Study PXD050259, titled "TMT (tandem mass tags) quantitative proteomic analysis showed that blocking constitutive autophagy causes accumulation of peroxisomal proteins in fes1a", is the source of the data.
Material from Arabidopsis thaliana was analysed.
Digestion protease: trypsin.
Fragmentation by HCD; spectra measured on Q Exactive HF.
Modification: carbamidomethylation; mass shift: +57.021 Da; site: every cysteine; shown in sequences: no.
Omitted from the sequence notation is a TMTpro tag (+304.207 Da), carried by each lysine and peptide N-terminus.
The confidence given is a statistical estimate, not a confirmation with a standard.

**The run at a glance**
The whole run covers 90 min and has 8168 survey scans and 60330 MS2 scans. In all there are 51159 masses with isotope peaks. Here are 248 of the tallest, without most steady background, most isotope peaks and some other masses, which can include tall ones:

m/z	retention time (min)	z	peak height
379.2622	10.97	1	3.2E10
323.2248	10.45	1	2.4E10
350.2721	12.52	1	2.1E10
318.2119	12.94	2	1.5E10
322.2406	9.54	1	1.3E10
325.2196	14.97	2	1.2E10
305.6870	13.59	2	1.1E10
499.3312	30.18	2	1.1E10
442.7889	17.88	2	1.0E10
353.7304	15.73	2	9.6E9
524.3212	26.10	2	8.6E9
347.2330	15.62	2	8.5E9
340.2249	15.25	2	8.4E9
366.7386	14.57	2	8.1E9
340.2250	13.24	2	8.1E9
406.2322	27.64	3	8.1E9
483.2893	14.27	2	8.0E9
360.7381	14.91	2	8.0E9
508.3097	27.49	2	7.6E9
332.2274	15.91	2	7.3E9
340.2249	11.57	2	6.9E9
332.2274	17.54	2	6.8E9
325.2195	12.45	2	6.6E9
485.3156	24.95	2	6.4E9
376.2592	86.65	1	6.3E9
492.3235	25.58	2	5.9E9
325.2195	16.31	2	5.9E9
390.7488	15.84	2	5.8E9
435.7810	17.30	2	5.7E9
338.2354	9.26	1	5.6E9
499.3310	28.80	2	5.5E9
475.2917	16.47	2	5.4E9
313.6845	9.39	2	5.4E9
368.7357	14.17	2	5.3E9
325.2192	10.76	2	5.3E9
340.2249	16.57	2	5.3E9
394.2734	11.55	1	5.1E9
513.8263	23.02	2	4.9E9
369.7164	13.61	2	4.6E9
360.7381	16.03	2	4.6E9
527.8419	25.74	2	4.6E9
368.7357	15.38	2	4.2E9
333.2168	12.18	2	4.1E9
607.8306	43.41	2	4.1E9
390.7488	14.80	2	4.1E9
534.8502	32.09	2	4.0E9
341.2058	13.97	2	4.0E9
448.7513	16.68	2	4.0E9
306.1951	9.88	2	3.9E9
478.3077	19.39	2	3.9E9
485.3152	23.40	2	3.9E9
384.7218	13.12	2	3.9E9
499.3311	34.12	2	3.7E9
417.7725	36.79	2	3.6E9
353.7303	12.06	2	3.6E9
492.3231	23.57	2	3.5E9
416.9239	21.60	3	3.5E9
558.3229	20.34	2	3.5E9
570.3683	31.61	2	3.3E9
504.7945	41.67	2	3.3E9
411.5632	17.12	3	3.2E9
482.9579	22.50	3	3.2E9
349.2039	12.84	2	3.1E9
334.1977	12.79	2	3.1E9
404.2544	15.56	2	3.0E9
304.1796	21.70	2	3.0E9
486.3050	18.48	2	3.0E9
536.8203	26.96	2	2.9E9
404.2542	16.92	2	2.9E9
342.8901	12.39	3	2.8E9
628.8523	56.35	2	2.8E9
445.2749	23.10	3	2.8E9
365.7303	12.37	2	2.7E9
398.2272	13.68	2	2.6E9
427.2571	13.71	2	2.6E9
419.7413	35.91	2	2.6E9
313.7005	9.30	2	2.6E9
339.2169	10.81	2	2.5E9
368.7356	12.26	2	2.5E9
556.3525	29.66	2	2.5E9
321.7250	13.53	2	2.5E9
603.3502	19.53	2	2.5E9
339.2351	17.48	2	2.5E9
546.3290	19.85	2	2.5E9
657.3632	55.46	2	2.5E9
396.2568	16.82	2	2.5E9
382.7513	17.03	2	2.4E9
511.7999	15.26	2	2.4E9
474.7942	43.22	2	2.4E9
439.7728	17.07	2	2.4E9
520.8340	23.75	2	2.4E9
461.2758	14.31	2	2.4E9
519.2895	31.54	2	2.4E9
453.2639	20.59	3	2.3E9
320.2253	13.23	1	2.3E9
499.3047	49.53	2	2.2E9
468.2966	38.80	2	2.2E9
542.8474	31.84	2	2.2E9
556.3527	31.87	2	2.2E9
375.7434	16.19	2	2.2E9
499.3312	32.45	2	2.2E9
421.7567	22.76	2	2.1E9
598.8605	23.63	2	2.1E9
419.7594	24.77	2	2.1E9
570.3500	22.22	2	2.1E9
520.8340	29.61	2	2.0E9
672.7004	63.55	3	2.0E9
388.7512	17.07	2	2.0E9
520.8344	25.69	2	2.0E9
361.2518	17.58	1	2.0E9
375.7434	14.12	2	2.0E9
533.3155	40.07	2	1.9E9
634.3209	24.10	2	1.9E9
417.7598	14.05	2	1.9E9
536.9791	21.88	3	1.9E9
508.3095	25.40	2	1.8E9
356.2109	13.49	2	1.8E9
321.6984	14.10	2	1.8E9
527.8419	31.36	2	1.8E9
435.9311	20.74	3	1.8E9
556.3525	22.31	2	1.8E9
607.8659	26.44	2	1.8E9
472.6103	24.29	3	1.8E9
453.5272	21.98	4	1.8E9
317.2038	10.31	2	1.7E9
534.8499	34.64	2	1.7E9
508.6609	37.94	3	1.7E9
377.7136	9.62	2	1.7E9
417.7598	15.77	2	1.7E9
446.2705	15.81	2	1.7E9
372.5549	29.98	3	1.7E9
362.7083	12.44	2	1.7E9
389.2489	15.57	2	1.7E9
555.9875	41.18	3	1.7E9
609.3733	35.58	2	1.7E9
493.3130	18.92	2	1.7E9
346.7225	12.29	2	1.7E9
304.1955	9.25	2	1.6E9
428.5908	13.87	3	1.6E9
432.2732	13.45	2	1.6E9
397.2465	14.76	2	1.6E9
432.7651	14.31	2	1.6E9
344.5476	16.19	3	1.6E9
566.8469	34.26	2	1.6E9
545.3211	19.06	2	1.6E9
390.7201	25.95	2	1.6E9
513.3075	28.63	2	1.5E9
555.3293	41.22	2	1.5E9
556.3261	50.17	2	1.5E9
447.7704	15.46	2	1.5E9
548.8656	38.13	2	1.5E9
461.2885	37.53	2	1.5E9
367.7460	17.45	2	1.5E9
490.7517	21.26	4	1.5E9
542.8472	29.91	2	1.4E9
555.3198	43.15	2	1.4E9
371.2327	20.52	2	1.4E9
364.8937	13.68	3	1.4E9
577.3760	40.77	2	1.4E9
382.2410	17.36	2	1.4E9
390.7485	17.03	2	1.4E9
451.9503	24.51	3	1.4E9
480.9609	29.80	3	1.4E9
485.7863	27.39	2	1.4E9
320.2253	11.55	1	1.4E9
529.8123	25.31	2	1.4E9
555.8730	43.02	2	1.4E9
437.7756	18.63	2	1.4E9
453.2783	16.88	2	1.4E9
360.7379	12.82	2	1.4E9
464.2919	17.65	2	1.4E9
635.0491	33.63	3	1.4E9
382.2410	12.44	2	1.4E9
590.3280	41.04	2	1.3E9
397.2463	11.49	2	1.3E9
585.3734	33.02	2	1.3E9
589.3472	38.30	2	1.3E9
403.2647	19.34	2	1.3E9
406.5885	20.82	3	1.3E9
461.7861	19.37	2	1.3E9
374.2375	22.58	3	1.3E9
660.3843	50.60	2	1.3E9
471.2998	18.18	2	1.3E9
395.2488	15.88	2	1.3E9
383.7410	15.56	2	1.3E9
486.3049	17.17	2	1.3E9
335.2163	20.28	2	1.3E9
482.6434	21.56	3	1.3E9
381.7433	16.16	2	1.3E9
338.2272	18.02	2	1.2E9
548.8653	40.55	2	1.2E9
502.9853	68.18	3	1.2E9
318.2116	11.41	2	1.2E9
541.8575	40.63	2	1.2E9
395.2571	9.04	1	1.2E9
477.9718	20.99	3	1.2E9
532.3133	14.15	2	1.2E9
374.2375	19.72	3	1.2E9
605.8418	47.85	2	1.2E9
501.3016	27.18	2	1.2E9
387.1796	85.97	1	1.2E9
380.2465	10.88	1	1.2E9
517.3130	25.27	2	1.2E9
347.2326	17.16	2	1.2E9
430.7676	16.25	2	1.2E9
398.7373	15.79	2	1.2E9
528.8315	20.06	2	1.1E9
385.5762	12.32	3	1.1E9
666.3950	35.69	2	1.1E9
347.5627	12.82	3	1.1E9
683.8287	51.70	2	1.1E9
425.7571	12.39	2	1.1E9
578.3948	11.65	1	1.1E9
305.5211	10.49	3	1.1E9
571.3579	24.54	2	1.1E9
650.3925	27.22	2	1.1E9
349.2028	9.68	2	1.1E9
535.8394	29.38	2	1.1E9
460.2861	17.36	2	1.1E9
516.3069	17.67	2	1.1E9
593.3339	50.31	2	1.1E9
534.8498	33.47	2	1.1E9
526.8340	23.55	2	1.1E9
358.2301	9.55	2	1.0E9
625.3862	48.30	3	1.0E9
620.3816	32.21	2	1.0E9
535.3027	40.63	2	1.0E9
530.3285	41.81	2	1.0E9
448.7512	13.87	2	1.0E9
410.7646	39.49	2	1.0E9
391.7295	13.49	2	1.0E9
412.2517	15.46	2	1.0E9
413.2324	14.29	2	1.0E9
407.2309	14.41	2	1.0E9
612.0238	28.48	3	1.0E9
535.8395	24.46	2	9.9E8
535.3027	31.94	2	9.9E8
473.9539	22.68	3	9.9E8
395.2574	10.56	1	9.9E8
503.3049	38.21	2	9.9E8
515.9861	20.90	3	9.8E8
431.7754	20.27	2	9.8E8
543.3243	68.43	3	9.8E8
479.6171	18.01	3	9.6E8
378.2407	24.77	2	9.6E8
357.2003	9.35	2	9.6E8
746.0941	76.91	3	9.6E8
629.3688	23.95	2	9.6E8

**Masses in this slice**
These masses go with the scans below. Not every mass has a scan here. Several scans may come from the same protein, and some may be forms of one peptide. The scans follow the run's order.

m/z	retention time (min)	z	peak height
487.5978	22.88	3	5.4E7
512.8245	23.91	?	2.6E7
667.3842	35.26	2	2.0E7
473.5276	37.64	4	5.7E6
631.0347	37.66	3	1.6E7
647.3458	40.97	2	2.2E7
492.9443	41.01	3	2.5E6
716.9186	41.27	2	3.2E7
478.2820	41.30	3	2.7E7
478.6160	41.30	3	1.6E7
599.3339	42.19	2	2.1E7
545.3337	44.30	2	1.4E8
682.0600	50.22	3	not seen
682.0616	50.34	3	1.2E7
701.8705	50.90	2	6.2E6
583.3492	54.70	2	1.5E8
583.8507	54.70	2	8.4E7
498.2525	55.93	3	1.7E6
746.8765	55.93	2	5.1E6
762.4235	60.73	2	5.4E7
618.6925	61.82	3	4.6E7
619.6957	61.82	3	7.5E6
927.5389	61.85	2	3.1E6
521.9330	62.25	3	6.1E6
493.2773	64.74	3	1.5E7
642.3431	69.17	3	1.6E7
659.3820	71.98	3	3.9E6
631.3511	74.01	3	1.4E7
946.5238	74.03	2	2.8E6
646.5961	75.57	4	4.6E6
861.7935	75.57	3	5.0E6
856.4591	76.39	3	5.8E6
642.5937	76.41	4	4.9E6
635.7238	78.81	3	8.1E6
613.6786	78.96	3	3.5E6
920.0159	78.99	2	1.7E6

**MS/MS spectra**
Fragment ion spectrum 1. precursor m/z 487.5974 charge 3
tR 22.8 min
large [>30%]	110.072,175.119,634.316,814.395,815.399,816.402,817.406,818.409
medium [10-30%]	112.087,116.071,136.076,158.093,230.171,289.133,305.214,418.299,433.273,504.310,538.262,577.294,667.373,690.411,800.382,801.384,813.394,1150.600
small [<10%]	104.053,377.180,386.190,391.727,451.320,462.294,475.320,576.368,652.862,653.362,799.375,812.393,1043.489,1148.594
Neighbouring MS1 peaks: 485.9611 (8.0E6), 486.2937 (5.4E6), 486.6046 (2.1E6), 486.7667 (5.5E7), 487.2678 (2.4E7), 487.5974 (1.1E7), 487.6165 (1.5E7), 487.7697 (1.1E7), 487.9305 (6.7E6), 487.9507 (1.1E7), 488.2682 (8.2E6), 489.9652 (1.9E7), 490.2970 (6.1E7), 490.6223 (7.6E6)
Suggested sequence: IGTNHGSLSDR
Estimated confidence: confident
Source protein: 4-hydroxy-3-methylbut-2-en-1-yl diphosphate synthase (ferredoxin), chloroplastic (ISPG, F4K0E8)
Matched peaks: 110.072: H immonium, 112.087: R-NH3 immonium, 158.093: y1-NH3, 175.119: y1, 305.214: tag ion, 377.180: y3, 386.190: y7²⁺, 418.299: b1, 475.320: b2, 576.368: b3, 577.294: y5, 634.316: y6, 690.411: b4, 1043.489: y10

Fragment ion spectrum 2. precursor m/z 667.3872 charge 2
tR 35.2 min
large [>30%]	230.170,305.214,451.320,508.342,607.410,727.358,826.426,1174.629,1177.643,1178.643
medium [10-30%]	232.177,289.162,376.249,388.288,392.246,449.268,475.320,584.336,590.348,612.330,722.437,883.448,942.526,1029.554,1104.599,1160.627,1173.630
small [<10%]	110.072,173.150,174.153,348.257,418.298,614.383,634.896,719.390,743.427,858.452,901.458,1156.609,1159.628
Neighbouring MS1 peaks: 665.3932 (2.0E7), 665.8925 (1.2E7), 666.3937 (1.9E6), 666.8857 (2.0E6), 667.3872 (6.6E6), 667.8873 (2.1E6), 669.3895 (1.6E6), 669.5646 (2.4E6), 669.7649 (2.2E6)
Suggested sequence: SGYDVGK
Estimated confidence: confident
Source protein: Beta-glucosidase 19 (BGLU19, Q9LIF9)
Matched peaks: 305.214: tag ion, 392.246: b1, 449.268: b2, 451.320: y1, 508.342: y2, 584.336: a3, 607.410: y3, 612.330: b3, 722.437: y4, 727.358: b4, 826.426: b5, 883.448: b6, 942.526: y6

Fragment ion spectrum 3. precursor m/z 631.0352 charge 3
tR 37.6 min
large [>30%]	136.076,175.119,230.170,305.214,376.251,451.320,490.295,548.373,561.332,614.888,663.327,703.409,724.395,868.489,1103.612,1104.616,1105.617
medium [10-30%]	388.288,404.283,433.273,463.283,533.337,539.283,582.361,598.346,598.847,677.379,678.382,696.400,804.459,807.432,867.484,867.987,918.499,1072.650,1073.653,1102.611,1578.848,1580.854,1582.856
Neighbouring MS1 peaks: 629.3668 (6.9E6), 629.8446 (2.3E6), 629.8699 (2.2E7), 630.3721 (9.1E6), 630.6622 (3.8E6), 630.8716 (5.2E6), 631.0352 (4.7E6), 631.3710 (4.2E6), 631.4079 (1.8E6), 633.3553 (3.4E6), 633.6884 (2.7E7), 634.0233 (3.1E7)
Suggested sequence: ENDIRPISNPK
Estimated confidence: probable
Source protein: Ferredoxin-dependent glutamate synthase 2, chloroplastic (GLU2, Q9T0P4)
Matched peaks: 305.214: tag ion, 451.320: y1, 548.373: y2, 614.888: y8²⁺, 663.327: b3
Probable co-eluting peptide: AGGAYTM(ox)NTASAVTVR, 3+, precursor 630.66. Ions: 175.119: y1, 433.273: b2, 490.295: b3, 561.332: b4, 703.409: y7, 724.395: b5, 804.459: y8, 918.499: y9

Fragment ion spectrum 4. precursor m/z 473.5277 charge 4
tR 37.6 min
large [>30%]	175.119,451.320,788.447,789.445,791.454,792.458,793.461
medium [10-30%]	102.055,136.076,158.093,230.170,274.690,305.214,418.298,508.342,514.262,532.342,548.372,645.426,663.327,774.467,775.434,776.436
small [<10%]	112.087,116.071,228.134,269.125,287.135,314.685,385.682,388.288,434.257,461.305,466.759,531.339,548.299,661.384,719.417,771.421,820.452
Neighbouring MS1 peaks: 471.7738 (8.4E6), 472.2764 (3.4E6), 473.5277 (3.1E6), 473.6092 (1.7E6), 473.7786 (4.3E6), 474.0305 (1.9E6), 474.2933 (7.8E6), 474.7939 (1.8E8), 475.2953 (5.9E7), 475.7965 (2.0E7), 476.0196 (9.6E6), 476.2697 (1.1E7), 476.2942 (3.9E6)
The same neutral mass as scan 3, in a different charge state and at about the same time. Recurring here: that scan's b3, y1 and y2.
Suggested sequence: ENDIRPISNPK
Estimated confidence: confident
Source protein: Ferredoxin-dependent glutamate synthase 2, chloroplastic (GLU2, Q9T0P4)
Matched peaks: 102.055: E immonium, 112.087: R-NH3 immonium, 274.690: y2²⁺, 305.214: tag ion, 434.257: b1, 451.320: y1, 466.759: b5²⁺, 548.299: b2, 548.372: y2, 663.327: b3

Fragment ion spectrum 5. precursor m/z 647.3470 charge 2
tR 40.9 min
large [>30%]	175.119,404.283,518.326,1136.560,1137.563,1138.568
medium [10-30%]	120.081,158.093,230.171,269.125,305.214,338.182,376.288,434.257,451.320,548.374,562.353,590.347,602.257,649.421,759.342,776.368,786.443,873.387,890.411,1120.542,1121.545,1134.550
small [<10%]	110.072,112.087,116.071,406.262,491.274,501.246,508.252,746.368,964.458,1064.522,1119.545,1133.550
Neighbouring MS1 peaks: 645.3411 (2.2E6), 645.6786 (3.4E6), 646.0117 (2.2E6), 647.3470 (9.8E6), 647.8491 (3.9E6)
Suggested sequence: VNPGNFADR
Estimated confidence: confident
Source protein: 4-hydroxy-3-methylbut-2-en-1-yl diphosphate synthase (ferredoxin), chloroplastic (ISPG, F4K0E8)
Matched peaks: 112.087: R-NH3 immonium, 120.081: F immonium, 158.093: y1-NH3, 175.119: y1, 269.125: internal-NPG, 305.214: tag ion, 376.288: a1, 404.283: b1, 508.252: y4, 518.326: b2, 602.257: internal-PGNFAD, 759.342: y7-NH3, 776.368: y7, 786.443: b5, 873.387: y8-NH3, 890.411: y8

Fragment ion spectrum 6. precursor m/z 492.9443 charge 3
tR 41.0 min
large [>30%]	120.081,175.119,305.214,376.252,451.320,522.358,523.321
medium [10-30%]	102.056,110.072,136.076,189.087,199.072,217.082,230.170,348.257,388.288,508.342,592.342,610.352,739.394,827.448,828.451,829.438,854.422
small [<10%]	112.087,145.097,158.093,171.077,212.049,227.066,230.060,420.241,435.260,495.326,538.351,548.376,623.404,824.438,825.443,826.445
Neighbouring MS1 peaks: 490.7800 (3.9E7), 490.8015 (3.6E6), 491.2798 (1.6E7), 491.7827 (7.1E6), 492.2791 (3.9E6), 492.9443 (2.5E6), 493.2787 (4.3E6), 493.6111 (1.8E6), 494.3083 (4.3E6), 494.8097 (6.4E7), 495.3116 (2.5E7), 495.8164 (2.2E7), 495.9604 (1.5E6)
Suggested sequence: AFSEDTAK
Estimated confidence: confident
Source protein: Ferredoxin-dependent glutamate synthase 2, chloroplastic (GLU2, Q9T0P4)
Matched peaks: 102.056: E immonium, 120.081: F immonium, 189.087: internal-SE-CO, 199.072: internal-SE-H2O, 217.082: internal-SE, 305.214: tag ion, 348.257: a1, 376.252: b1, 451.320: y1, 495.326: a2, 522.358: y2, 523.321: b2, 592.342: b3-H2O, 610.352: b3, 623.404: y3, 739.394: b4, 854.422: b5

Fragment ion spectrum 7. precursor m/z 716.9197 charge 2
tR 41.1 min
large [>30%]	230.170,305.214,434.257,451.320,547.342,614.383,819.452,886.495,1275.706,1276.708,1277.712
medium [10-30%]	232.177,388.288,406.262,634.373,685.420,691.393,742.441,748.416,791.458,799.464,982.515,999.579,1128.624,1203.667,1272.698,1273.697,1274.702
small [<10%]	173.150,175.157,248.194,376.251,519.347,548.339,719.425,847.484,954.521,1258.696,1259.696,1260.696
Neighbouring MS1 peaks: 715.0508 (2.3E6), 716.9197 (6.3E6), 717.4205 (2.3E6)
Suggested sequence: ELSGGAYK
Estimated confidence: confident
Source protein: 4-hydroxy-3-methylbut-2-en-1-yl diphosphate synthase (ferredoxin), chloroplastic (ISPG, F4K0E8)
Matched peaks: 305.214: tag ion, 406.262: a1, 434.257: b1, 451.320: y1, 519.347: a2, 547.342: b2, 614.383: y2, 634.373: b3, 685.420: y3, 691.393: b4, 742.441: y4, 748.416: b5, 791.458: a6, 799.464: y5, 819.452: b6, 886.495: y6, 954.521: a7, 982.515: b7, 999.579: y7

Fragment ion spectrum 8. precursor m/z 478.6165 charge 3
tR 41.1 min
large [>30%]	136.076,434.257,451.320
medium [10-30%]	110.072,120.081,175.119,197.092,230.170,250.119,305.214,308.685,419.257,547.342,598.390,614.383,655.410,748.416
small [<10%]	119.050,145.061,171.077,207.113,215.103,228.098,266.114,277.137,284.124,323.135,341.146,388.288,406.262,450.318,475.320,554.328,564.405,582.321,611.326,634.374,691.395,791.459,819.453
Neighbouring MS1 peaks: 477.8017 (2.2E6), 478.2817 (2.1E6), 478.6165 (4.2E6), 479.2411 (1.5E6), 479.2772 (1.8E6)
Suggested sequence: ELSGGAYK as its M+1 isotope
Estimated confidence: confident
Source protein: 4-hydroxy-3-methylbut-2-en-1-yl diphosphate synthase (ferredoxin), chloroplastic (ISPG, F4K0E8)
Matched peaks: 136.076: Y immonium, 145.061: internal-SG, 305.214: tag ion, 406.262: a1, 434.257: b1, 451.320: y1, 547.342: b2, 614.383: y2, 634.374: b3, 691.395: b4, 748.416: b5, 791.459: a6, 819.453: b6

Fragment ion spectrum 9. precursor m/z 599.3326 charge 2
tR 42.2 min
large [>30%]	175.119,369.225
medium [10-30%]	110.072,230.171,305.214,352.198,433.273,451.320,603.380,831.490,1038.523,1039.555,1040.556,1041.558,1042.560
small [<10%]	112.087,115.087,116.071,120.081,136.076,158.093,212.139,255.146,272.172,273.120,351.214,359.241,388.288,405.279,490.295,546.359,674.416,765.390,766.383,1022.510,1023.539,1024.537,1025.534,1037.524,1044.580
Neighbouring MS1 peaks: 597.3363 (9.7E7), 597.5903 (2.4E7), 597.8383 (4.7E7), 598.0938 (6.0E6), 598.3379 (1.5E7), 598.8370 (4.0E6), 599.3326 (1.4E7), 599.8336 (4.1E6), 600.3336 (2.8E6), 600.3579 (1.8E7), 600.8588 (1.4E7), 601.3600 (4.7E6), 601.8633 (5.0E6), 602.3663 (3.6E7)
Suggested sequence: QGIASFDR
Estimated confidence: confident
Source protein: Ferredoxin-dependent glutamate synthase 2, chloroplastic (GLU2, Q9T0P4)
Matched peaks: 112.087: R-NH3 immonium, 120.081: F immonium, 158.093: y1-NH3, 175.119: y1, 273.120: y2-NH3, 305.214: tag ion, 405.279: a1, 433.273: b1, 490.295: b2, 603.380: b3, 674.416: b4, 765.390: y7, 1023.539: b7, 1024.537: b7 M+1, 1025.534: b7 M+2

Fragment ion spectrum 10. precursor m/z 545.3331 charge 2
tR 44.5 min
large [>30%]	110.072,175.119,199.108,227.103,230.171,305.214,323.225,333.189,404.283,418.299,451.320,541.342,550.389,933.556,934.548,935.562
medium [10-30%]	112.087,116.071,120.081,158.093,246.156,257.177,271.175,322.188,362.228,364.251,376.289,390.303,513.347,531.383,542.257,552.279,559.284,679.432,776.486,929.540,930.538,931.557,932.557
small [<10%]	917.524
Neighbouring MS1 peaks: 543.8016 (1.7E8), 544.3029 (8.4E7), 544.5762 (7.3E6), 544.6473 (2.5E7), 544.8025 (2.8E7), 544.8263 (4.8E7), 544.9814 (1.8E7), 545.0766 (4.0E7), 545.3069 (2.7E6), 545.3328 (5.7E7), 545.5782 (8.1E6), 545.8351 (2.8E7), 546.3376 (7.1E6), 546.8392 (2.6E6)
Suggested sequence: LLPEGTR
Estimated confidence: unlikely
Source protein: 4-hydroxy-3-methylbut-2-en-1-yl diphosphate synthase (ferredoxin), chloroplastic (ISPG, F4K0E8), if the peptide is right
Matched peaks: 112.087: R-NH3 immonium, 158.093: y1-NH3, 175.119: y1, 305.214: tag ion, 333.189: y3, 390.303: a1, 418.299: b1, 531.383: b2, 542.257: y5-NH3, 559.284: y5

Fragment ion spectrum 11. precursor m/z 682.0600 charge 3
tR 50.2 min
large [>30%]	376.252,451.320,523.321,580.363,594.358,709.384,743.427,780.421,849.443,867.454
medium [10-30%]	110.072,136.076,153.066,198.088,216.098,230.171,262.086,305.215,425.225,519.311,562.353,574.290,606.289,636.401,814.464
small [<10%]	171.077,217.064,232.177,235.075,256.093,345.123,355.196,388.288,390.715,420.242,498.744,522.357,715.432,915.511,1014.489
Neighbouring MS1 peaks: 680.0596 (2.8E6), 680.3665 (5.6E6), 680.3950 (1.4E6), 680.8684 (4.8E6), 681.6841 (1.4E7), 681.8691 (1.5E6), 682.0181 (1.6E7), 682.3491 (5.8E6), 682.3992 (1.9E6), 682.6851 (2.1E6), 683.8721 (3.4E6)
Suggested sequence: DVPVEASIVGHNAK
Estimated confidence: confident
Source protein: Ferredoxin-dependent glutamate synthase 2, chloroplastic (GLU2, Q9T0P4)
Matched peaks: 110.072: H immonium, 305.215: tag ion, 420.242: b1, 451.320: y1, 519.311: b2, 522.357: y2, 636.401: y3, 715.432: b4, 915.511: b6
Probable co-eluting peptide: AFADASM(ox)NTAYEK, 3+, precursor 681.68. Ions: 523.321: b2, 580.363: y2, 594.358: b3, 709.384: b4, 743.427: y3, 780.421: b5, 814.464: y4, 867.454: b6, 1014.489: b7

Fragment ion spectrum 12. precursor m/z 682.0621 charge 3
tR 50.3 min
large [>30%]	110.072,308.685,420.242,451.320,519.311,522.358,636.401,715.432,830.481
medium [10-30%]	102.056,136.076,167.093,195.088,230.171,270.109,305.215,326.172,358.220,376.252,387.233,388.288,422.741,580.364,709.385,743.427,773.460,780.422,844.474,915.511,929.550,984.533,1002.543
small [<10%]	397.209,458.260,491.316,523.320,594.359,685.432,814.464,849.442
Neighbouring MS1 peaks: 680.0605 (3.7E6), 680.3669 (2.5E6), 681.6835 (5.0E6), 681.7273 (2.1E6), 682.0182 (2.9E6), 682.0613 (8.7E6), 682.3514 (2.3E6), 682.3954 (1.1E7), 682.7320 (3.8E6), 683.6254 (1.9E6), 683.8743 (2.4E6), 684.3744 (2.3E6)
Same precursor as scan 11 and at about the same time. The peaks in common include scan 11's b1, b2, b4, b6, y1, y2 and y3.
Suggested sequence: DVPVEASIVGHNAK
Estimated confidence: confident
Source protein: Ferredoxin-dependent glutamate synthase 2, chloroplastic (GLU2, Q9T0P4)
Matched peaks: 102.056: E immonium, 110.072: H immonium, 167.093: internal-GH-CO, 195.088: internal-GH, 305.215: tag ion, 326.172: internal-PVE, 387.233: y4²⁺, 397.209: internal-PVEA, 420.242: b1, 451.320: y1, 491.316: a2, 519.311: b2, 522.358: y2, 636.401: y3, 715.432: b4, 773.460: y4, 830.481: y5, 844.474: b5, 915.511: b6, 929.550: y6, 984.533: b7-H2O, 1002.543: b7
Probable co-eluting peptide: AFADASM(ox)NTAYEK, 3+, precursor 681.68. Ions: 523.320: b2, 580.364: y2, 594.359: b3, 709.385: b4, 743.427: y3, 780.422: b5, 814.464: y4

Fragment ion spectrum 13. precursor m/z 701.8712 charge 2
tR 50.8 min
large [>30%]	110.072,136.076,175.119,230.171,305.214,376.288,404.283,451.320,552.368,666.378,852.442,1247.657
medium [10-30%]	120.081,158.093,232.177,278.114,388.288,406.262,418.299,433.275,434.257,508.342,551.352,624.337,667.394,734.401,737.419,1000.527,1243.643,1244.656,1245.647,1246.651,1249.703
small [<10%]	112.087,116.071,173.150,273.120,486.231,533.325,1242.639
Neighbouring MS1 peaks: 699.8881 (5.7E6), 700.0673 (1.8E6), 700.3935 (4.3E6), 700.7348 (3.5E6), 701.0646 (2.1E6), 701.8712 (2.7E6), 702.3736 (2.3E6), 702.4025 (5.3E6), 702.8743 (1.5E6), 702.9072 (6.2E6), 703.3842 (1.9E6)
Suggested sequence: TMSIYNVDR
Estimated confidence: confident
Source protein: Ferredoxin-dependent glutamate synthase 2, chloroplastic (GLU2, Q9T0P4)
Matched peaks: 112.087: R-NH3 immonium, 136.076: Y immonium, 158.093: y1-NH3, 175.119: y1, 273.120: y2-NH3, 305.214: tag ion, 406.262: b1, 486.231: y4-NH3, 624.337: b3, 737.419: b4

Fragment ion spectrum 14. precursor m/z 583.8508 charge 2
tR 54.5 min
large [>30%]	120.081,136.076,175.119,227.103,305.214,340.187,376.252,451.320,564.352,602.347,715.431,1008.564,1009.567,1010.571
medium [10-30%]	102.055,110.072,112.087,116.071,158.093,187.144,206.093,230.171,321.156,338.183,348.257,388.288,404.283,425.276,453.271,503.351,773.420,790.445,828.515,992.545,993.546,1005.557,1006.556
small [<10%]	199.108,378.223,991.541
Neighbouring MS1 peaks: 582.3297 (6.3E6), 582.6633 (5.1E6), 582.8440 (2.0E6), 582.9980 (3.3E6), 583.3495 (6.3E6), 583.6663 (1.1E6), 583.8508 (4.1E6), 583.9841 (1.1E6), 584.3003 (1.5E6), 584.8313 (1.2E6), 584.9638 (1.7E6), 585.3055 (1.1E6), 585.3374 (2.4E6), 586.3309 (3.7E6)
Suggested sequence: APELLYR as its M+1 isotope
Estimated confidence: confident
Source protein: 4-hydroxy-3-methylbut-2-en-1-yl diphosphate synthase (ferredoxin), chloroplastic (ISPG, F4K0E8)
Matched peaks: 102.055: E immonium, 112.087: R-NH3 immonium, 136.076: Y immonium, 158.093: y1-NH3, 175.119: y1, 305.214: tag ion, 321.156: y2-NH3, 338.183: y2, 340.187: internal-PEL, 348.257: a1, 376.252: b1, 453.271: internal-PELL, 564.352: y4, 602.347: b3, 715.431: b4, 773.420: y6-NH3, 790.445: y6, 828.515: b5

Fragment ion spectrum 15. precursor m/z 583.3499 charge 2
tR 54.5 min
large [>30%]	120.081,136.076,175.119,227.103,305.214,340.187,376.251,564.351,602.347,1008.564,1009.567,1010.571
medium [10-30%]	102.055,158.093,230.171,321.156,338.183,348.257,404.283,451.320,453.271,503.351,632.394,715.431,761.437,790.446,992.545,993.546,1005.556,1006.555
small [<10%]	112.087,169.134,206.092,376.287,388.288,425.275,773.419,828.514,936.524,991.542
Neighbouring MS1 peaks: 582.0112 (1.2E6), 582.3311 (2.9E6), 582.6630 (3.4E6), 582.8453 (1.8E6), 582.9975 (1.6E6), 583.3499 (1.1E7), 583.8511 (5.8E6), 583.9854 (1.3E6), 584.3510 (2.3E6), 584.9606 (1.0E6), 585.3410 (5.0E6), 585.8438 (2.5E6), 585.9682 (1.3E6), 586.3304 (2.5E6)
Suggested sequence: APELLYR
Estimated confidence: confident
Source protein: 4-hydroxy-3-methylbut-2-en-1-yl diphosphate synthase (ferredoxin), chloroplastic (ISPG, F4K0E8)
Matched peaks: 102.055: E immonium, 112.087: R-NH3 immonium, 136.076: Y immonium, 158.093: y1-NH3, 175.119: y1, 305.214: tag ion, 321.156: y2-NH3, 338.183: y2, 340.187: internal-PEL, 348.257: a1, 376.251: b1, 453.271: internal-PELL, 564.351: y4, 602.347: b3, 715.431: b4, 773.419: y6-NH3, 790.446: y6, 828.514: b5

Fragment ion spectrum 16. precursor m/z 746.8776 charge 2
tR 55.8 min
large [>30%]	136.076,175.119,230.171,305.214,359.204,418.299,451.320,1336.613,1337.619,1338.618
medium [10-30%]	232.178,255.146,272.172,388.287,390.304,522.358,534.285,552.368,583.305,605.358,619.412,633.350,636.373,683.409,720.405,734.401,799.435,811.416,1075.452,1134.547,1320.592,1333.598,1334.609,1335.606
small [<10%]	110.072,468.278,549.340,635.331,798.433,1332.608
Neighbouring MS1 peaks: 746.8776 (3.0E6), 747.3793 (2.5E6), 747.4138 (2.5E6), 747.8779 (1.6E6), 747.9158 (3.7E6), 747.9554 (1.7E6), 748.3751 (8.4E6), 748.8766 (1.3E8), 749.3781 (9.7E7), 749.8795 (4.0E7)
Suggested sequence: IMSYYGDSPR
Estimated confidence: confident
Source protein: 4-hydroxy-3-methylbut-2-en-1-yl diphosphate synthase (ferredoxin), chloroplastic (ISPG, F4K0E8)
Matched peaks: 136.076: Y immonium, 175.119: y1, 255.146: y2-NH3, 272.172: y2, 305.214: tag ion, 359.204: y3, 390.304: a1, 418.299: b1, 549.340: b2, 636.373: b3, 799.435: b4, 1075.452: y9, 1134.547: b7

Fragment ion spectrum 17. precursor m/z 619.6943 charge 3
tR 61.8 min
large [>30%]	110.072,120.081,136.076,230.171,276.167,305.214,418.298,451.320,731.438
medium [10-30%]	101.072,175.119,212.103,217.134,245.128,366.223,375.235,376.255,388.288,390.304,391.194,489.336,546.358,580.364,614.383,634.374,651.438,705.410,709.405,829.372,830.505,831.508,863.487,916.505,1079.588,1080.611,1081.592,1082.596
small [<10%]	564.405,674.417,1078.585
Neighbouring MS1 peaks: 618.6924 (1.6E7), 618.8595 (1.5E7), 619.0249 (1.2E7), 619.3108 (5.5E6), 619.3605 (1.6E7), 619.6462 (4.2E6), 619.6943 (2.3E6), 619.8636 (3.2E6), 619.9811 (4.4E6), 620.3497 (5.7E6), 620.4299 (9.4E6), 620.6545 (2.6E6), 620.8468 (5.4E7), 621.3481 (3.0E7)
Suggested sequence: LQQGVAPFEEK as its M+3 isotope
Estimated confidence: confident
Source protein: 4-hydroxy-3-methylbut-2-en-1-yl diphosphate synthase (ferredoxin), chloroplastic (ISPG, F4K0E8)
Matched peaks: 101.072: Q immonium, 120.081: F immonium, 305.214: tag ion, 390.304: a1, 418.298: b1, 451.320: y1, 546.358: b2, 580.364: y2, 674.417: b3, 709.405: y3, 731.438: b4, 830.505: b5, 831.508: b5 M+1

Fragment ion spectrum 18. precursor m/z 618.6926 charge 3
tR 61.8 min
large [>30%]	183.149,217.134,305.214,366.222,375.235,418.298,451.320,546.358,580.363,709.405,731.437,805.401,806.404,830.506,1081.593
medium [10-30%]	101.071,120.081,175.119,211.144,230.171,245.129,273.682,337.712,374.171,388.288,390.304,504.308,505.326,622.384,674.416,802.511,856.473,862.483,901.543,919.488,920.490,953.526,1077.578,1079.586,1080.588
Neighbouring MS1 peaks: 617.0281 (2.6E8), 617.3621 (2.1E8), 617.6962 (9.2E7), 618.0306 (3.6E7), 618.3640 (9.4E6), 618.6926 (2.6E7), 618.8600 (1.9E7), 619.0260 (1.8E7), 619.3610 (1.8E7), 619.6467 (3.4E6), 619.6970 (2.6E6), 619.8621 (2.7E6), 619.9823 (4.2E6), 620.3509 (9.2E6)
Suggested sequence: LQQGVAPFEEK
Estimated confidence: confident
Source protein: 4-hydroxy-3-methylbut-2-en-1-yl diphosphate synthase (ferredoxin), chloroplastic (ISPG, F4K0E8)
Matched peaks: 101.071: Q immonium, 120.081: F immonium, 217.134: internal-PF-CO, 245.129: internal-PF, 305.214: tag ion, 374.171: internal-PFE, 390.304: a1, 418.298: b1, 451.320: y1, 546.358: b2, 580.363: y2, 674.416: b3, 709.405: y3, 731.437: b4, 802.511: a5, 830.506: b5, 856.473: y4, 901.543: b6, 953.526: y5

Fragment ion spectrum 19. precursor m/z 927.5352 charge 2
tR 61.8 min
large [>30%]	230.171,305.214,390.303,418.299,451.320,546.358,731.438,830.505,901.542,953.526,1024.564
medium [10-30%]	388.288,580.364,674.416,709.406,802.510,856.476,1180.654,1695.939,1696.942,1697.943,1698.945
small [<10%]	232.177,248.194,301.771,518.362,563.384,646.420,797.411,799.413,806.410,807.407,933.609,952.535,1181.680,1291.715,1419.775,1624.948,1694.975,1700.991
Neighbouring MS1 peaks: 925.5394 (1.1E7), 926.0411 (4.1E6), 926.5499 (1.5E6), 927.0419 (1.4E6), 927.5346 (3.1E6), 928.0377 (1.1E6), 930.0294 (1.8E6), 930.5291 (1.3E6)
Same neutral mass as scan 18, at another charge and at about the same time. Recurring here: scan 18's b4, b5, b6, y1, y2, y3, y4 and y5.
Suggested sequence: LQQGVAPFEEK
Estimated confidence: confident
Source protein: 4-hydroxy-3-methylbut-2-en-1-yl diphosphate synthase (ferredoxin), chloroplastic (ISPG, F4K0E8)
Matched peaks: 305.214: tag ion, 390.303: a1, 418.299: b1, 451.320: y1, 518.362: a2, 546.358: b2, 580.364: y2, 646.420: a3, 674.416: b3, 709.406: y3, 731.438: b4, 802.510: a5, 830.505: b5, 856.476: y4, 901.542: b6, 953.526: y5, 1024.564: y6, 1180.654: y8

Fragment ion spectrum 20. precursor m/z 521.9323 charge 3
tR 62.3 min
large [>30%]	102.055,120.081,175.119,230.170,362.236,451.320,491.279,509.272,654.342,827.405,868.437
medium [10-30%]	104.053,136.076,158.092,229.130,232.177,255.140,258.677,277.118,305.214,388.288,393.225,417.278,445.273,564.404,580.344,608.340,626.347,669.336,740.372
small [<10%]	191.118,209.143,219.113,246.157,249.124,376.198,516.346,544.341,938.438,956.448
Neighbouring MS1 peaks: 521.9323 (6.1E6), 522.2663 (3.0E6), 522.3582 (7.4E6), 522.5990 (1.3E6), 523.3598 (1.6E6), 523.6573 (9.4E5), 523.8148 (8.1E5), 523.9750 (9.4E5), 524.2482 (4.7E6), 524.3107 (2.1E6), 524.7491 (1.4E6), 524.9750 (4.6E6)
Suggested sequence: GM(ox)VESAFEFAR
Estimated confidence: confident
Source protein: 4-hydroxy-3-methylbut-2-en-1-yl diphosphate synthase (ferredoxin), chloroplastic (ISPG, F4K0E8)
Matched peaks: 102.055: E immonium, 104.053: M immonium, 120.081: F immonium, 158.092: y1-NH3, 175.119: y1, 191.118: internal-AF-CO, 219.113: internal-AF, 229.130: y2-NH3, 246.157: y2, 249.124: internal-FE-CO, 277.118: internal-FE, 305.214: tag ion, 362.236: b1, 376.198: y3-NH3, 393.225: y3, 445.273: b2-CH4SO, 509.272: b2, 544.341: b3-CH4SO, 580.344: a3, 608.340: b3, 669.336: y5, 740.372: y6, 827.405: y7, 938.438: y8-H2O, 956.448: y8

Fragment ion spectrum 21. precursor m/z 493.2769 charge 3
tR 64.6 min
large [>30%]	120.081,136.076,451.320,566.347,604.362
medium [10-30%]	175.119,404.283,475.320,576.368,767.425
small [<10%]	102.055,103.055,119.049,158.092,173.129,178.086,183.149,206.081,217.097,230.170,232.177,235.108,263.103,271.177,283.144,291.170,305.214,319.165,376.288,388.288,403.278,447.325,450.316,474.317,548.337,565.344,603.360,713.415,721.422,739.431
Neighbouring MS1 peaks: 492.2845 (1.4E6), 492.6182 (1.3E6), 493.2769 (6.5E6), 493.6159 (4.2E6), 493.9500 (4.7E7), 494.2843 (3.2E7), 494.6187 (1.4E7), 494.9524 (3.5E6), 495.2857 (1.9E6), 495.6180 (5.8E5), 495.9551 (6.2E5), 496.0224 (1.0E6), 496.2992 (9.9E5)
Suggested sequence: VAECFDK as its M+1 isotope
Estimated confidence: probable
Source protein: 4-hydroxy-3-methylbut-2-en-1-yl diphosphate synthase (ferredoxin), chloroplastic (ISPG, F4K0E8)
Matched peaks: 102.055: E immonium, 120.081: F immonium, 235.108: internal-FD-CO, 263.103: internal-FD, 305.214: tag ion, 376.288: a1, 404.283: b1, 447.325: a2, 451.320: y1, 475.320: b2, 548.337: y2-H2O, 566.347: y2, 576.368: a3, 604.362: b3, 713.415: y3

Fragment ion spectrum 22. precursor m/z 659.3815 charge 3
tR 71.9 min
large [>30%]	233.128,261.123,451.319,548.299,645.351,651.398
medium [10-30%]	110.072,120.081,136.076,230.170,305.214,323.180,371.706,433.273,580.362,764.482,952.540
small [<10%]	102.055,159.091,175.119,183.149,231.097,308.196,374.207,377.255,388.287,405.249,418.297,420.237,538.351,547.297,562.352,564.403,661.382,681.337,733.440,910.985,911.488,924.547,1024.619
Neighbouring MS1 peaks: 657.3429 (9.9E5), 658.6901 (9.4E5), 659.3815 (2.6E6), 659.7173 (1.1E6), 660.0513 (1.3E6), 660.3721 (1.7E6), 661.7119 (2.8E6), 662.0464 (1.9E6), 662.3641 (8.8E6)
Suggested sequence: QDPPPLPYLAEK
Estimated confidence: confident
Source protein: Fumarylacetoacetase (FAH, Q8RW90)
Matched peaks: 102.055: E immonium, 136.076: Y immonium, 233.128: internal-PY-CO, 261.123: internal-PY, 305.214: tag ion, 308.196: internal-PPL, 374.207: internal-LPY, 405.249: internal-PPPL, 433.273: b1, 451.319: y1, 548.299: b2, 562.352: y2-H2O, 580.362: y2, 645.351: b3, 651.398: y3, 764.482: y4, 924.547: a6, 952.540: b6

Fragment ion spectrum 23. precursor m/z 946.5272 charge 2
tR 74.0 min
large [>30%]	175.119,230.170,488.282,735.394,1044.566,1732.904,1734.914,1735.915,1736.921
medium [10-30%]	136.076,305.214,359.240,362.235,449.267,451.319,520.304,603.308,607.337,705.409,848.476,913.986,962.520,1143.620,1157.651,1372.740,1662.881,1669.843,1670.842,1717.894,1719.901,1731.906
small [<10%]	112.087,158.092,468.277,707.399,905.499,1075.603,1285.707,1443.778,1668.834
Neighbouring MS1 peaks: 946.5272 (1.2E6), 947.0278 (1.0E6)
Suggested sequence: GSASQIGGLTLDELAR
Estimated confidence: confident
Source protein: Ferredoxin-dependent glutamate synthase 2, chloroplastic (GLU2, Q9T0P4)
Matched peaks: 112.087: R-NH3 immonium, 158.092: y1-NH3, 175.119: y1, 305.214: tag ion, 359.240: y3, 362.235: b1, 449.267: b2, 488.282: y4, 520.304: b3, 603.308: y5, 607.337: b4, 707.399: a5, 735.394: b5, 848.476: b6, 905.499: b7, 962.520: b8, 1044.566: y10, 1075.603: b9, 1157.651: y11, 1285.707: y12, 1372.740: y13, 1443.778: y14

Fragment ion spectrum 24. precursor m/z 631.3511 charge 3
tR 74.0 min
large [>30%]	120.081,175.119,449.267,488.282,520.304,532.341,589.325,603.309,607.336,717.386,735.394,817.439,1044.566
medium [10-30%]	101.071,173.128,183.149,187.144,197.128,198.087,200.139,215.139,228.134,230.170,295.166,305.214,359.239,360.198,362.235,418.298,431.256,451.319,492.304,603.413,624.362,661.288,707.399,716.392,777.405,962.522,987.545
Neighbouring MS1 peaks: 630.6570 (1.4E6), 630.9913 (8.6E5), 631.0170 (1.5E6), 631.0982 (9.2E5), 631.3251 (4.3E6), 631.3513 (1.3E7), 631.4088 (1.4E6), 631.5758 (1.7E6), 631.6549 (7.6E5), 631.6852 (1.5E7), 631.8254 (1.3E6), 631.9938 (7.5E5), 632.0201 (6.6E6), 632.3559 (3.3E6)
Same neutral mass as scan 23, in a different charge state and at about the same time. The peaks in common include scan 23's b4, b5, b8, y1, y3, y4, y5 and y10.
Suggested sequence: GSASQIGGLTLDELAR
Estimated confidence: confident
Source protein: Ferredoxin-dependent glutamate synthase 2, chloroplastic (GLU2, Q9T0P4)
Matched peaks: 101.071: Q immonium, 175.119: y1, 187.144: internal-LT-CO, 197.128: internal-LT-H2O, 215.139: internal-LT, 228.134: internal-IGG, 305.214: tag ion, 359.239: y3, 362.235: b1, 431.256: b2-H2O, 449.267: b2, 488.282: y4, 492.304: a3, 520.304: b3, 589.325: b4-H2O, 603.309: y5, 607.336: b4, 707.399: a5, 716.392: y6, 717.386: b5-H2O, 735.394: b5, 817.439: y7, 962.522: b8, 987.545: y9, 1044.566: y10

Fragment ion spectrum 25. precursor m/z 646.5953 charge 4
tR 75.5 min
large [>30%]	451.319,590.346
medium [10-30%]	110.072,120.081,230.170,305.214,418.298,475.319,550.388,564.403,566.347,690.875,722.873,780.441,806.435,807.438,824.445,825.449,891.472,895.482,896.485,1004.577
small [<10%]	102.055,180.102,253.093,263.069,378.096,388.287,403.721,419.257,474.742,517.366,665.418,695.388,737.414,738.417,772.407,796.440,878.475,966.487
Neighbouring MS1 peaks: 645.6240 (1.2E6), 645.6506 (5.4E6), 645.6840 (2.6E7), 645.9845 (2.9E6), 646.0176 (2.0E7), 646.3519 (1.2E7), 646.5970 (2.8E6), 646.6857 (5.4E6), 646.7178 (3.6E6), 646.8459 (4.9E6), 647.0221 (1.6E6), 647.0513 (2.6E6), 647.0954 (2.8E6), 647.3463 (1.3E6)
Suggested sequence: NIDATM(ox)ILHDVPFTEDK
Estimated confidence: confident
Source protein: 4-hydroxy-3-methylbut-2-en-1-yl diphosphate synthase (ferredoxin), chloroplastic (ISPG, F4K0E8)
Matched peaks: 102.055: E immonium, 110.072: H immonium, 120.081: F immonium, 305.214: tag ion, 419.257: b1, 451.319: y1, 566.347: y2, 695.388: y3, 722.873: b10²⁺, 772.407: b11²⁺, 796.440: y4, 966.487: b6
Probable co-eluting peptide: GLDFSALM(ox)DDVK, 3+, precursor 645.68. Ions: 475.319: b2, 550.388: y2, 590.346: b3, 665.418: y3, 737.414: b4, 780.441: y4, 824.445: b5, 895.482: b6

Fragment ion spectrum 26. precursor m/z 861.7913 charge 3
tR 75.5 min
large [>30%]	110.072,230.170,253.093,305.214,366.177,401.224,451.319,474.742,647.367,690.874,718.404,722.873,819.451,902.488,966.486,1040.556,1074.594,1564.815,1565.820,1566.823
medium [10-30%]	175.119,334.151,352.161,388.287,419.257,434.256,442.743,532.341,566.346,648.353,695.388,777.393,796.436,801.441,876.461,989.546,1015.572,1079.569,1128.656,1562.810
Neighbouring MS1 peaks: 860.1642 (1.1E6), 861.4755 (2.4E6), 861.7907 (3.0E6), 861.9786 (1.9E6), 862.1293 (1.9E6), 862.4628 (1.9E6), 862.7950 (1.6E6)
The same neutral mass as scan 25, in a different charge state and at about the same time. Shared peaks include that scan's b1, b6, b10²⁺, y1, y2, y3 and y4.
Suggested sequence: NIDATM(ox)ILHDVPFTEDK
Estimated confidence: confident
Source protein: 4-hydroxy-3-methylbut-2-en-1-yl diphosphate synthase (ferredoxin), chloroplastic (ISPG, F4K0E8)
Matched peaks: 110.072: H immonium, 253.093: internal-HD, 305.214: tag ion, 352.161: internal-HDV, 366.177: internal-LHD, 419.257: b1, 451.319: y1, 532.341: b2, 566.346: y2, 647.367: b3, 695.388: y3, 718.404: b4, 722.873: b10²⁺, 796.436: y4, 801.441: b5-H2O, 819.451: b5, 902.488: b6-CH4SO, 966.486: b6, 1015.572: b7-CH4SO, 1040.556: y6, 1079.569: b7, 1128.656: b8-CH4SO

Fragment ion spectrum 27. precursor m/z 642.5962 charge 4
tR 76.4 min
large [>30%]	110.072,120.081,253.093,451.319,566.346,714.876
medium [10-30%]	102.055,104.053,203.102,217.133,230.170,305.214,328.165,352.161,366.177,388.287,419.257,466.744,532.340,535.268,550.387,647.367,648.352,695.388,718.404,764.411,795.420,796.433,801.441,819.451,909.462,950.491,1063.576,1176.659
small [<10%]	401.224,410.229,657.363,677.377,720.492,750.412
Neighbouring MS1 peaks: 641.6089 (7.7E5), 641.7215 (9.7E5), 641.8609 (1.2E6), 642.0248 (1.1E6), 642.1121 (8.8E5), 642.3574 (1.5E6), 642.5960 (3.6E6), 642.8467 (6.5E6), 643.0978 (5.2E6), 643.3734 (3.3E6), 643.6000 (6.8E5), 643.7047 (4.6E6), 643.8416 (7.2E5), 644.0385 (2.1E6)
Against scan 26, the neutral mass is about 16.00 Da lighter. Shared peaks include that scan's b2, b3, b4, b5, y1, y2, y3 and y4. Moved by the same mass, divided by the ion's charge: that scan's b6 to 950.491, b7 to 1063.576, b10²⁺ to 714.876.
Suggested sequence: NIDATMILHDVPFTEDK
Estimated confidence: confident
Source protein: 4-hydroxy-3-methylbut-2-en-1-yl diphosphate synthase (ferredoxin), chloroplastic (ISPG, F4K0E8)
Matched peaks: 102.055: E immonium, 104.053: M immonium, 110.072: H immonium, 120.081: F immonium, 253.093: internal-HD, 305.214: tag ion, 352.161: internal-HDV, 366.177: internal-LHD, 419.257: b1, 451.319: y1, 532.340: b2, 566.346: y2, 647.367: b3, 648.352: b9-H2O²⁺, 657.363: b9²⁺, 677.377: y3-H2O, 695.388: y3, 714.876: b10²⁺, 718.404: b4, 764.411: b11²⁺, 796.433: y4, 801.441: b5-H2O, 819.451: b5, 950.491: b6, 1063.576: b7, 1176.659: b8

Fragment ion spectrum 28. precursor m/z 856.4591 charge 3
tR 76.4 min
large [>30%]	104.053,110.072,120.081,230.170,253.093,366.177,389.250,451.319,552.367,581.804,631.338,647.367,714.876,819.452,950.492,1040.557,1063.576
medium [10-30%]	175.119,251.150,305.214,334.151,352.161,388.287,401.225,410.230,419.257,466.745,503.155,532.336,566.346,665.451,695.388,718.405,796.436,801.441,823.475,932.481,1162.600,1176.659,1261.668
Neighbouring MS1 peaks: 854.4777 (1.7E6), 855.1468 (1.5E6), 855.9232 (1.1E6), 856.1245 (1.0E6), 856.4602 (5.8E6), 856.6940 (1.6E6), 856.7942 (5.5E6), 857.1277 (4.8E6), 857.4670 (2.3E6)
Same neutral mass as scan 27, in a different charge state and at about the same time. Shared peaks include scan 27's b6, b7, b8, b10²⁺, y1, y2, y3 and y4.
Suggested sequence: NIDATMILHDVPFTEDK
Estimated confidence: confident
Source protein: 4-hydroxy-3-methylbut-2-en-1-yl diphosphate synthase (ferredoxin), chloroplastic (ISPG, F4K0E8)
Matched peaks: 104.053: M immonium, 110.072: H immonium, 120.081: F immonium, 251.150: internal-LH, 253.093: internal-HD, 305.214: tag ion, 352.161: internal-HDV, 366.177: internal-LHD, 419.257: b1, 451.319: y1, 532.336: b2, 566.346: y2, 647.367: b3, 695.388: y3, 714.876: b10²⁺, 718.405: b4, 796.436: y4, 801.441: b5-H2O, 819.452: b5, 932.481: b6-H2O, 950.492: b6, 1040.557: y6, 1063.576: b7, 1176.659: b8

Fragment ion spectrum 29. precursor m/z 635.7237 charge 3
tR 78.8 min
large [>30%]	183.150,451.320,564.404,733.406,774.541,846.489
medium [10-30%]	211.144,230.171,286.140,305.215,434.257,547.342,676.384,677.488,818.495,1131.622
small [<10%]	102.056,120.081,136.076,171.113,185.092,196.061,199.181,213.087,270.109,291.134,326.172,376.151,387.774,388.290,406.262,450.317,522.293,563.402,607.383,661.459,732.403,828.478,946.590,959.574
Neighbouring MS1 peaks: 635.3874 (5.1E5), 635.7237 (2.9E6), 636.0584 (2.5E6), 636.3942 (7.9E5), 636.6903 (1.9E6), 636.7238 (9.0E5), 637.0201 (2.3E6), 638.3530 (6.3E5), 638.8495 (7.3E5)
Suggested sequence: ELEGLLGDPLLK
Estimated confidence: confident
Source protein: Ferredoxin-dependent glutamate synthase 2, chloroplastic (GLU2, Q9T0P4)
Matched peaks: 102.056: E immonium, 171.113: internal-GL, 183.150: internal-PL-CO, 185.092: internal-DP-CO, 211.144: internal-PL, 213.087: internal-DP, 270.109: internal-GDP, 286.140: internal-LGD, 305.215: tag ion, 326.172: internal-DPL, 387.774: y4²⁺, 406.262: a1, 434.257: b1, 451.320: y1, 547.342: b2, 564.404: y2, 676.384: b3, 677.488: y3, 733.406: b4, 774.541: y4, 818.495: a5, 828.478: b5-H2O, 846.489: b5, 946.590: y6, 959.574: b6, 1131.622: b8

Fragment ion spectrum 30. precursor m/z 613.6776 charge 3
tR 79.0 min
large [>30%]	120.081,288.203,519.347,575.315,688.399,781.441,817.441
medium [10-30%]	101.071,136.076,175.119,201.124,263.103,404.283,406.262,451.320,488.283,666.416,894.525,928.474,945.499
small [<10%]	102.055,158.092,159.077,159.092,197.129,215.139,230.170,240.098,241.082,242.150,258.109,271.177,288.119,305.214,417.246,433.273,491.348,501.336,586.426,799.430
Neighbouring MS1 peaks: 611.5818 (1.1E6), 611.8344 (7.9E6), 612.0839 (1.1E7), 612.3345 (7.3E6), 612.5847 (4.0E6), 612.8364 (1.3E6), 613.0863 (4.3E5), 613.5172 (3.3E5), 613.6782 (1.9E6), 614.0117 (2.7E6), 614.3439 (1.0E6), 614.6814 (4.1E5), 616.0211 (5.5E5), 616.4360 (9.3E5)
Suggested sequence: TLFDLQEISAEIR
Estimated confidence: confident
Source protein: 4-hydroxy-3-methylbut-2-en-1-yl diphosphate synthase (ferredoxin), chloroplastic (ISPG, F4K0E8)
Matched peaks: 101.071: Q immonium, 102.055: E immonium, 120.081: F immonium, 158.092: y1-NH3, 159.077: internal-SA, 175.119: y1, 201.124: internal-IS, 240.098: internal-QE-H2O, 242.150: internal-LQ, 258.109: internal-QE, 263.103: internal-FD, 271.177: y2-NH3, 288.119: internal-SAE, 288.203: y2, 305.214: tag ion, 406.262: b1, 417.246: y3, 488.283: y4, 491.348: a2, 501.336: b2-H2O, 519.347: b2, 575.315: y5, 666.416: b3, 688.399: y6, 781.441: b4, 799.430: y7-H2O, 817.441: y7, 894.525: b5, 928.474: y8-NH3, 945.499: y8

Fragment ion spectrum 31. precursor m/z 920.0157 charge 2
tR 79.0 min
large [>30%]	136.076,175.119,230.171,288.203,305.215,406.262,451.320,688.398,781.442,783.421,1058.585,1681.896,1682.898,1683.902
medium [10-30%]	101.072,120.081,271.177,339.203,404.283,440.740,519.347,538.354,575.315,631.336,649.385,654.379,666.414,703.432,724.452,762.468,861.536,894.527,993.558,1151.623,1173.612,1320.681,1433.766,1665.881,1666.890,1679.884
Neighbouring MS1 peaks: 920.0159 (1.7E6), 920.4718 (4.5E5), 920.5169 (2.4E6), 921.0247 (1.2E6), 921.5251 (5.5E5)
The same neutral mass as scan 30, in a different charge state and at about the same time. The peaks in common include that scan's b2, b3, b4, b5, y1, y2, y5 and y6.
Suggested sequence: TLFDLQEISAEIR
Estimated confidence: confident
Source protein: 4-hydroxy-3-methylbut-2-en-1-yl diphosphate synthase (ferredoxin), chloroplastic (ISPG, F4K0E8)
Matched peaks: 101.072: Q immonium, 120.081: F immonium, 175.119: y1, 271.177: y2-NH3, 288.203: y2, 305.215: tag ion, 406.262: b1, 519.347: b2, 575.315: y5, 666.414: b3, 688.398: y6, 781.442: b4, 894.527: b5, 1058.585: y9, 1151.623: b7, 1173.612: y10, 1320.681: y11, 1433.766: y12

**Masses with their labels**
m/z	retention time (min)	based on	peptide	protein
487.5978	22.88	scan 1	IGTNHGSLSDR	ISPG
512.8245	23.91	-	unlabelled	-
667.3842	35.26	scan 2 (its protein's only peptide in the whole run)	SGYDVGK	BGLU19 (rests on one peptide)
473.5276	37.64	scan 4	ENDIRPISNPK	GLU2
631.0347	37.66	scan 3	ENDIRPISNPK	GLU2
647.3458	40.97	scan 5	VNPGNFADR	ISPG
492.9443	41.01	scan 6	AFSEDTAK	GLU2
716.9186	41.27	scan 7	ELSGGAYK	ISPG
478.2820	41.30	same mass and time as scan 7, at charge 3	ELSGGAYK	ISPG
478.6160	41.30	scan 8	ELSGGAYK as its M+1 isotope	ISPG
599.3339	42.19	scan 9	QGIASFDR	GLU2
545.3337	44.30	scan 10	LLPEGTR (only a guess)	ISPG, if the peptide is right
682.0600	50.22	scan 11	DVPVEASIVGHNAK	GLU2
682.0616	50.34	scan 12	DVPVEASIVGHNAK	GLU2
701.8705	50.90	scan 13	TMSIYNVDR	GLU2
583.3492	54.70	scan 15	APELLYR	ISPG
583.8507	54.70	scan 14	APELLYR as its M+1 isotope	ISPG
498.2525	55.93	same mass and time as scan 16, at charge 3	IMSYYGDSPR	ISPG
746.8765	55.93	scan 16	IMSYYGDSPR	ISPG
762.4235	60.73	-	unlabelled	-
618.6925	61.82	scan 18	LQQGVAPFEEK	ISPG
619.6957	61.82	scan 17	LQQGVAPFEEK as its M+3 isotope	ISPG
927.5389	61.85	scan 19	LQQGVAPFEEK	ISPG
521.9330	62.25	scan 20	GM(ox)VESAFEFAR	ISPG
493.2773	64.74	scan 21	VAECFDK as its M+1 isotope	ISPG
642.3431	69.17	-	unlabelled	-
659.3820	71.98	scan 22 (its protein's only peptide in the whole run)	QDPPPLPYLAEK	FAH (rests on one peptide)
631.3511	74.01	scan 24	GSASQIGGLTLDELAR	GLU2
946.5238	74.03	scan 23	GSASQIGGLTLDELAR	GLU2
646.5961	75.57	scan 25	NIDATM(ox)ILHDVPFTEDK	ISPG
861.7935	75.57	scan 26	NIDATM(ox)ILHDVPFTEDK	ISPG
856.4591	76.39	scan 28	NIDATMILHDVPFTEDK	ISPG
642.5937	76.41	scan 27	NIDATMILHDVPFTEDK	ISPG
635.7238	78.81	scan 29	ELEGLLGDPLLK	GLU2
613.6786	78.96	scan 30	TLFDLQEISAEIR	ISPG
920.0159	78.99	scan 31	TLFDLQEISAEIR	ISPG

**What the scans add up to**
- Scans 1, 5, 7, 8, 14, 15, 16, 17, 18, 19, 20, 21, 25, 26, 27, 28, 30 and 31: 10 peptides of 4-hydroxy-3-methylbut-2-en-1-yl diphosphate synthase (ferredoxin), chloroplastic (ISPG, F4K0E8). These scans cover residues 177-183, 186-194, 235-266, 369-379, 425-431, 502-509, 535-551 and 650-662 of its 741 residues. Scan 10 may belong here too.
- Scans 3, 4, 6, 9, 11, 12, 13, 23, 24 and 29: 7 peptides of Ferredoxin-dependent glutamate synthase 2, chloroplastic (GLU2, Q9T0P4). These scans cover residues 169-176, 216-229, 368-378, 661-672, 860-875, 884-891 and 1371-1379 of its 1629 residues.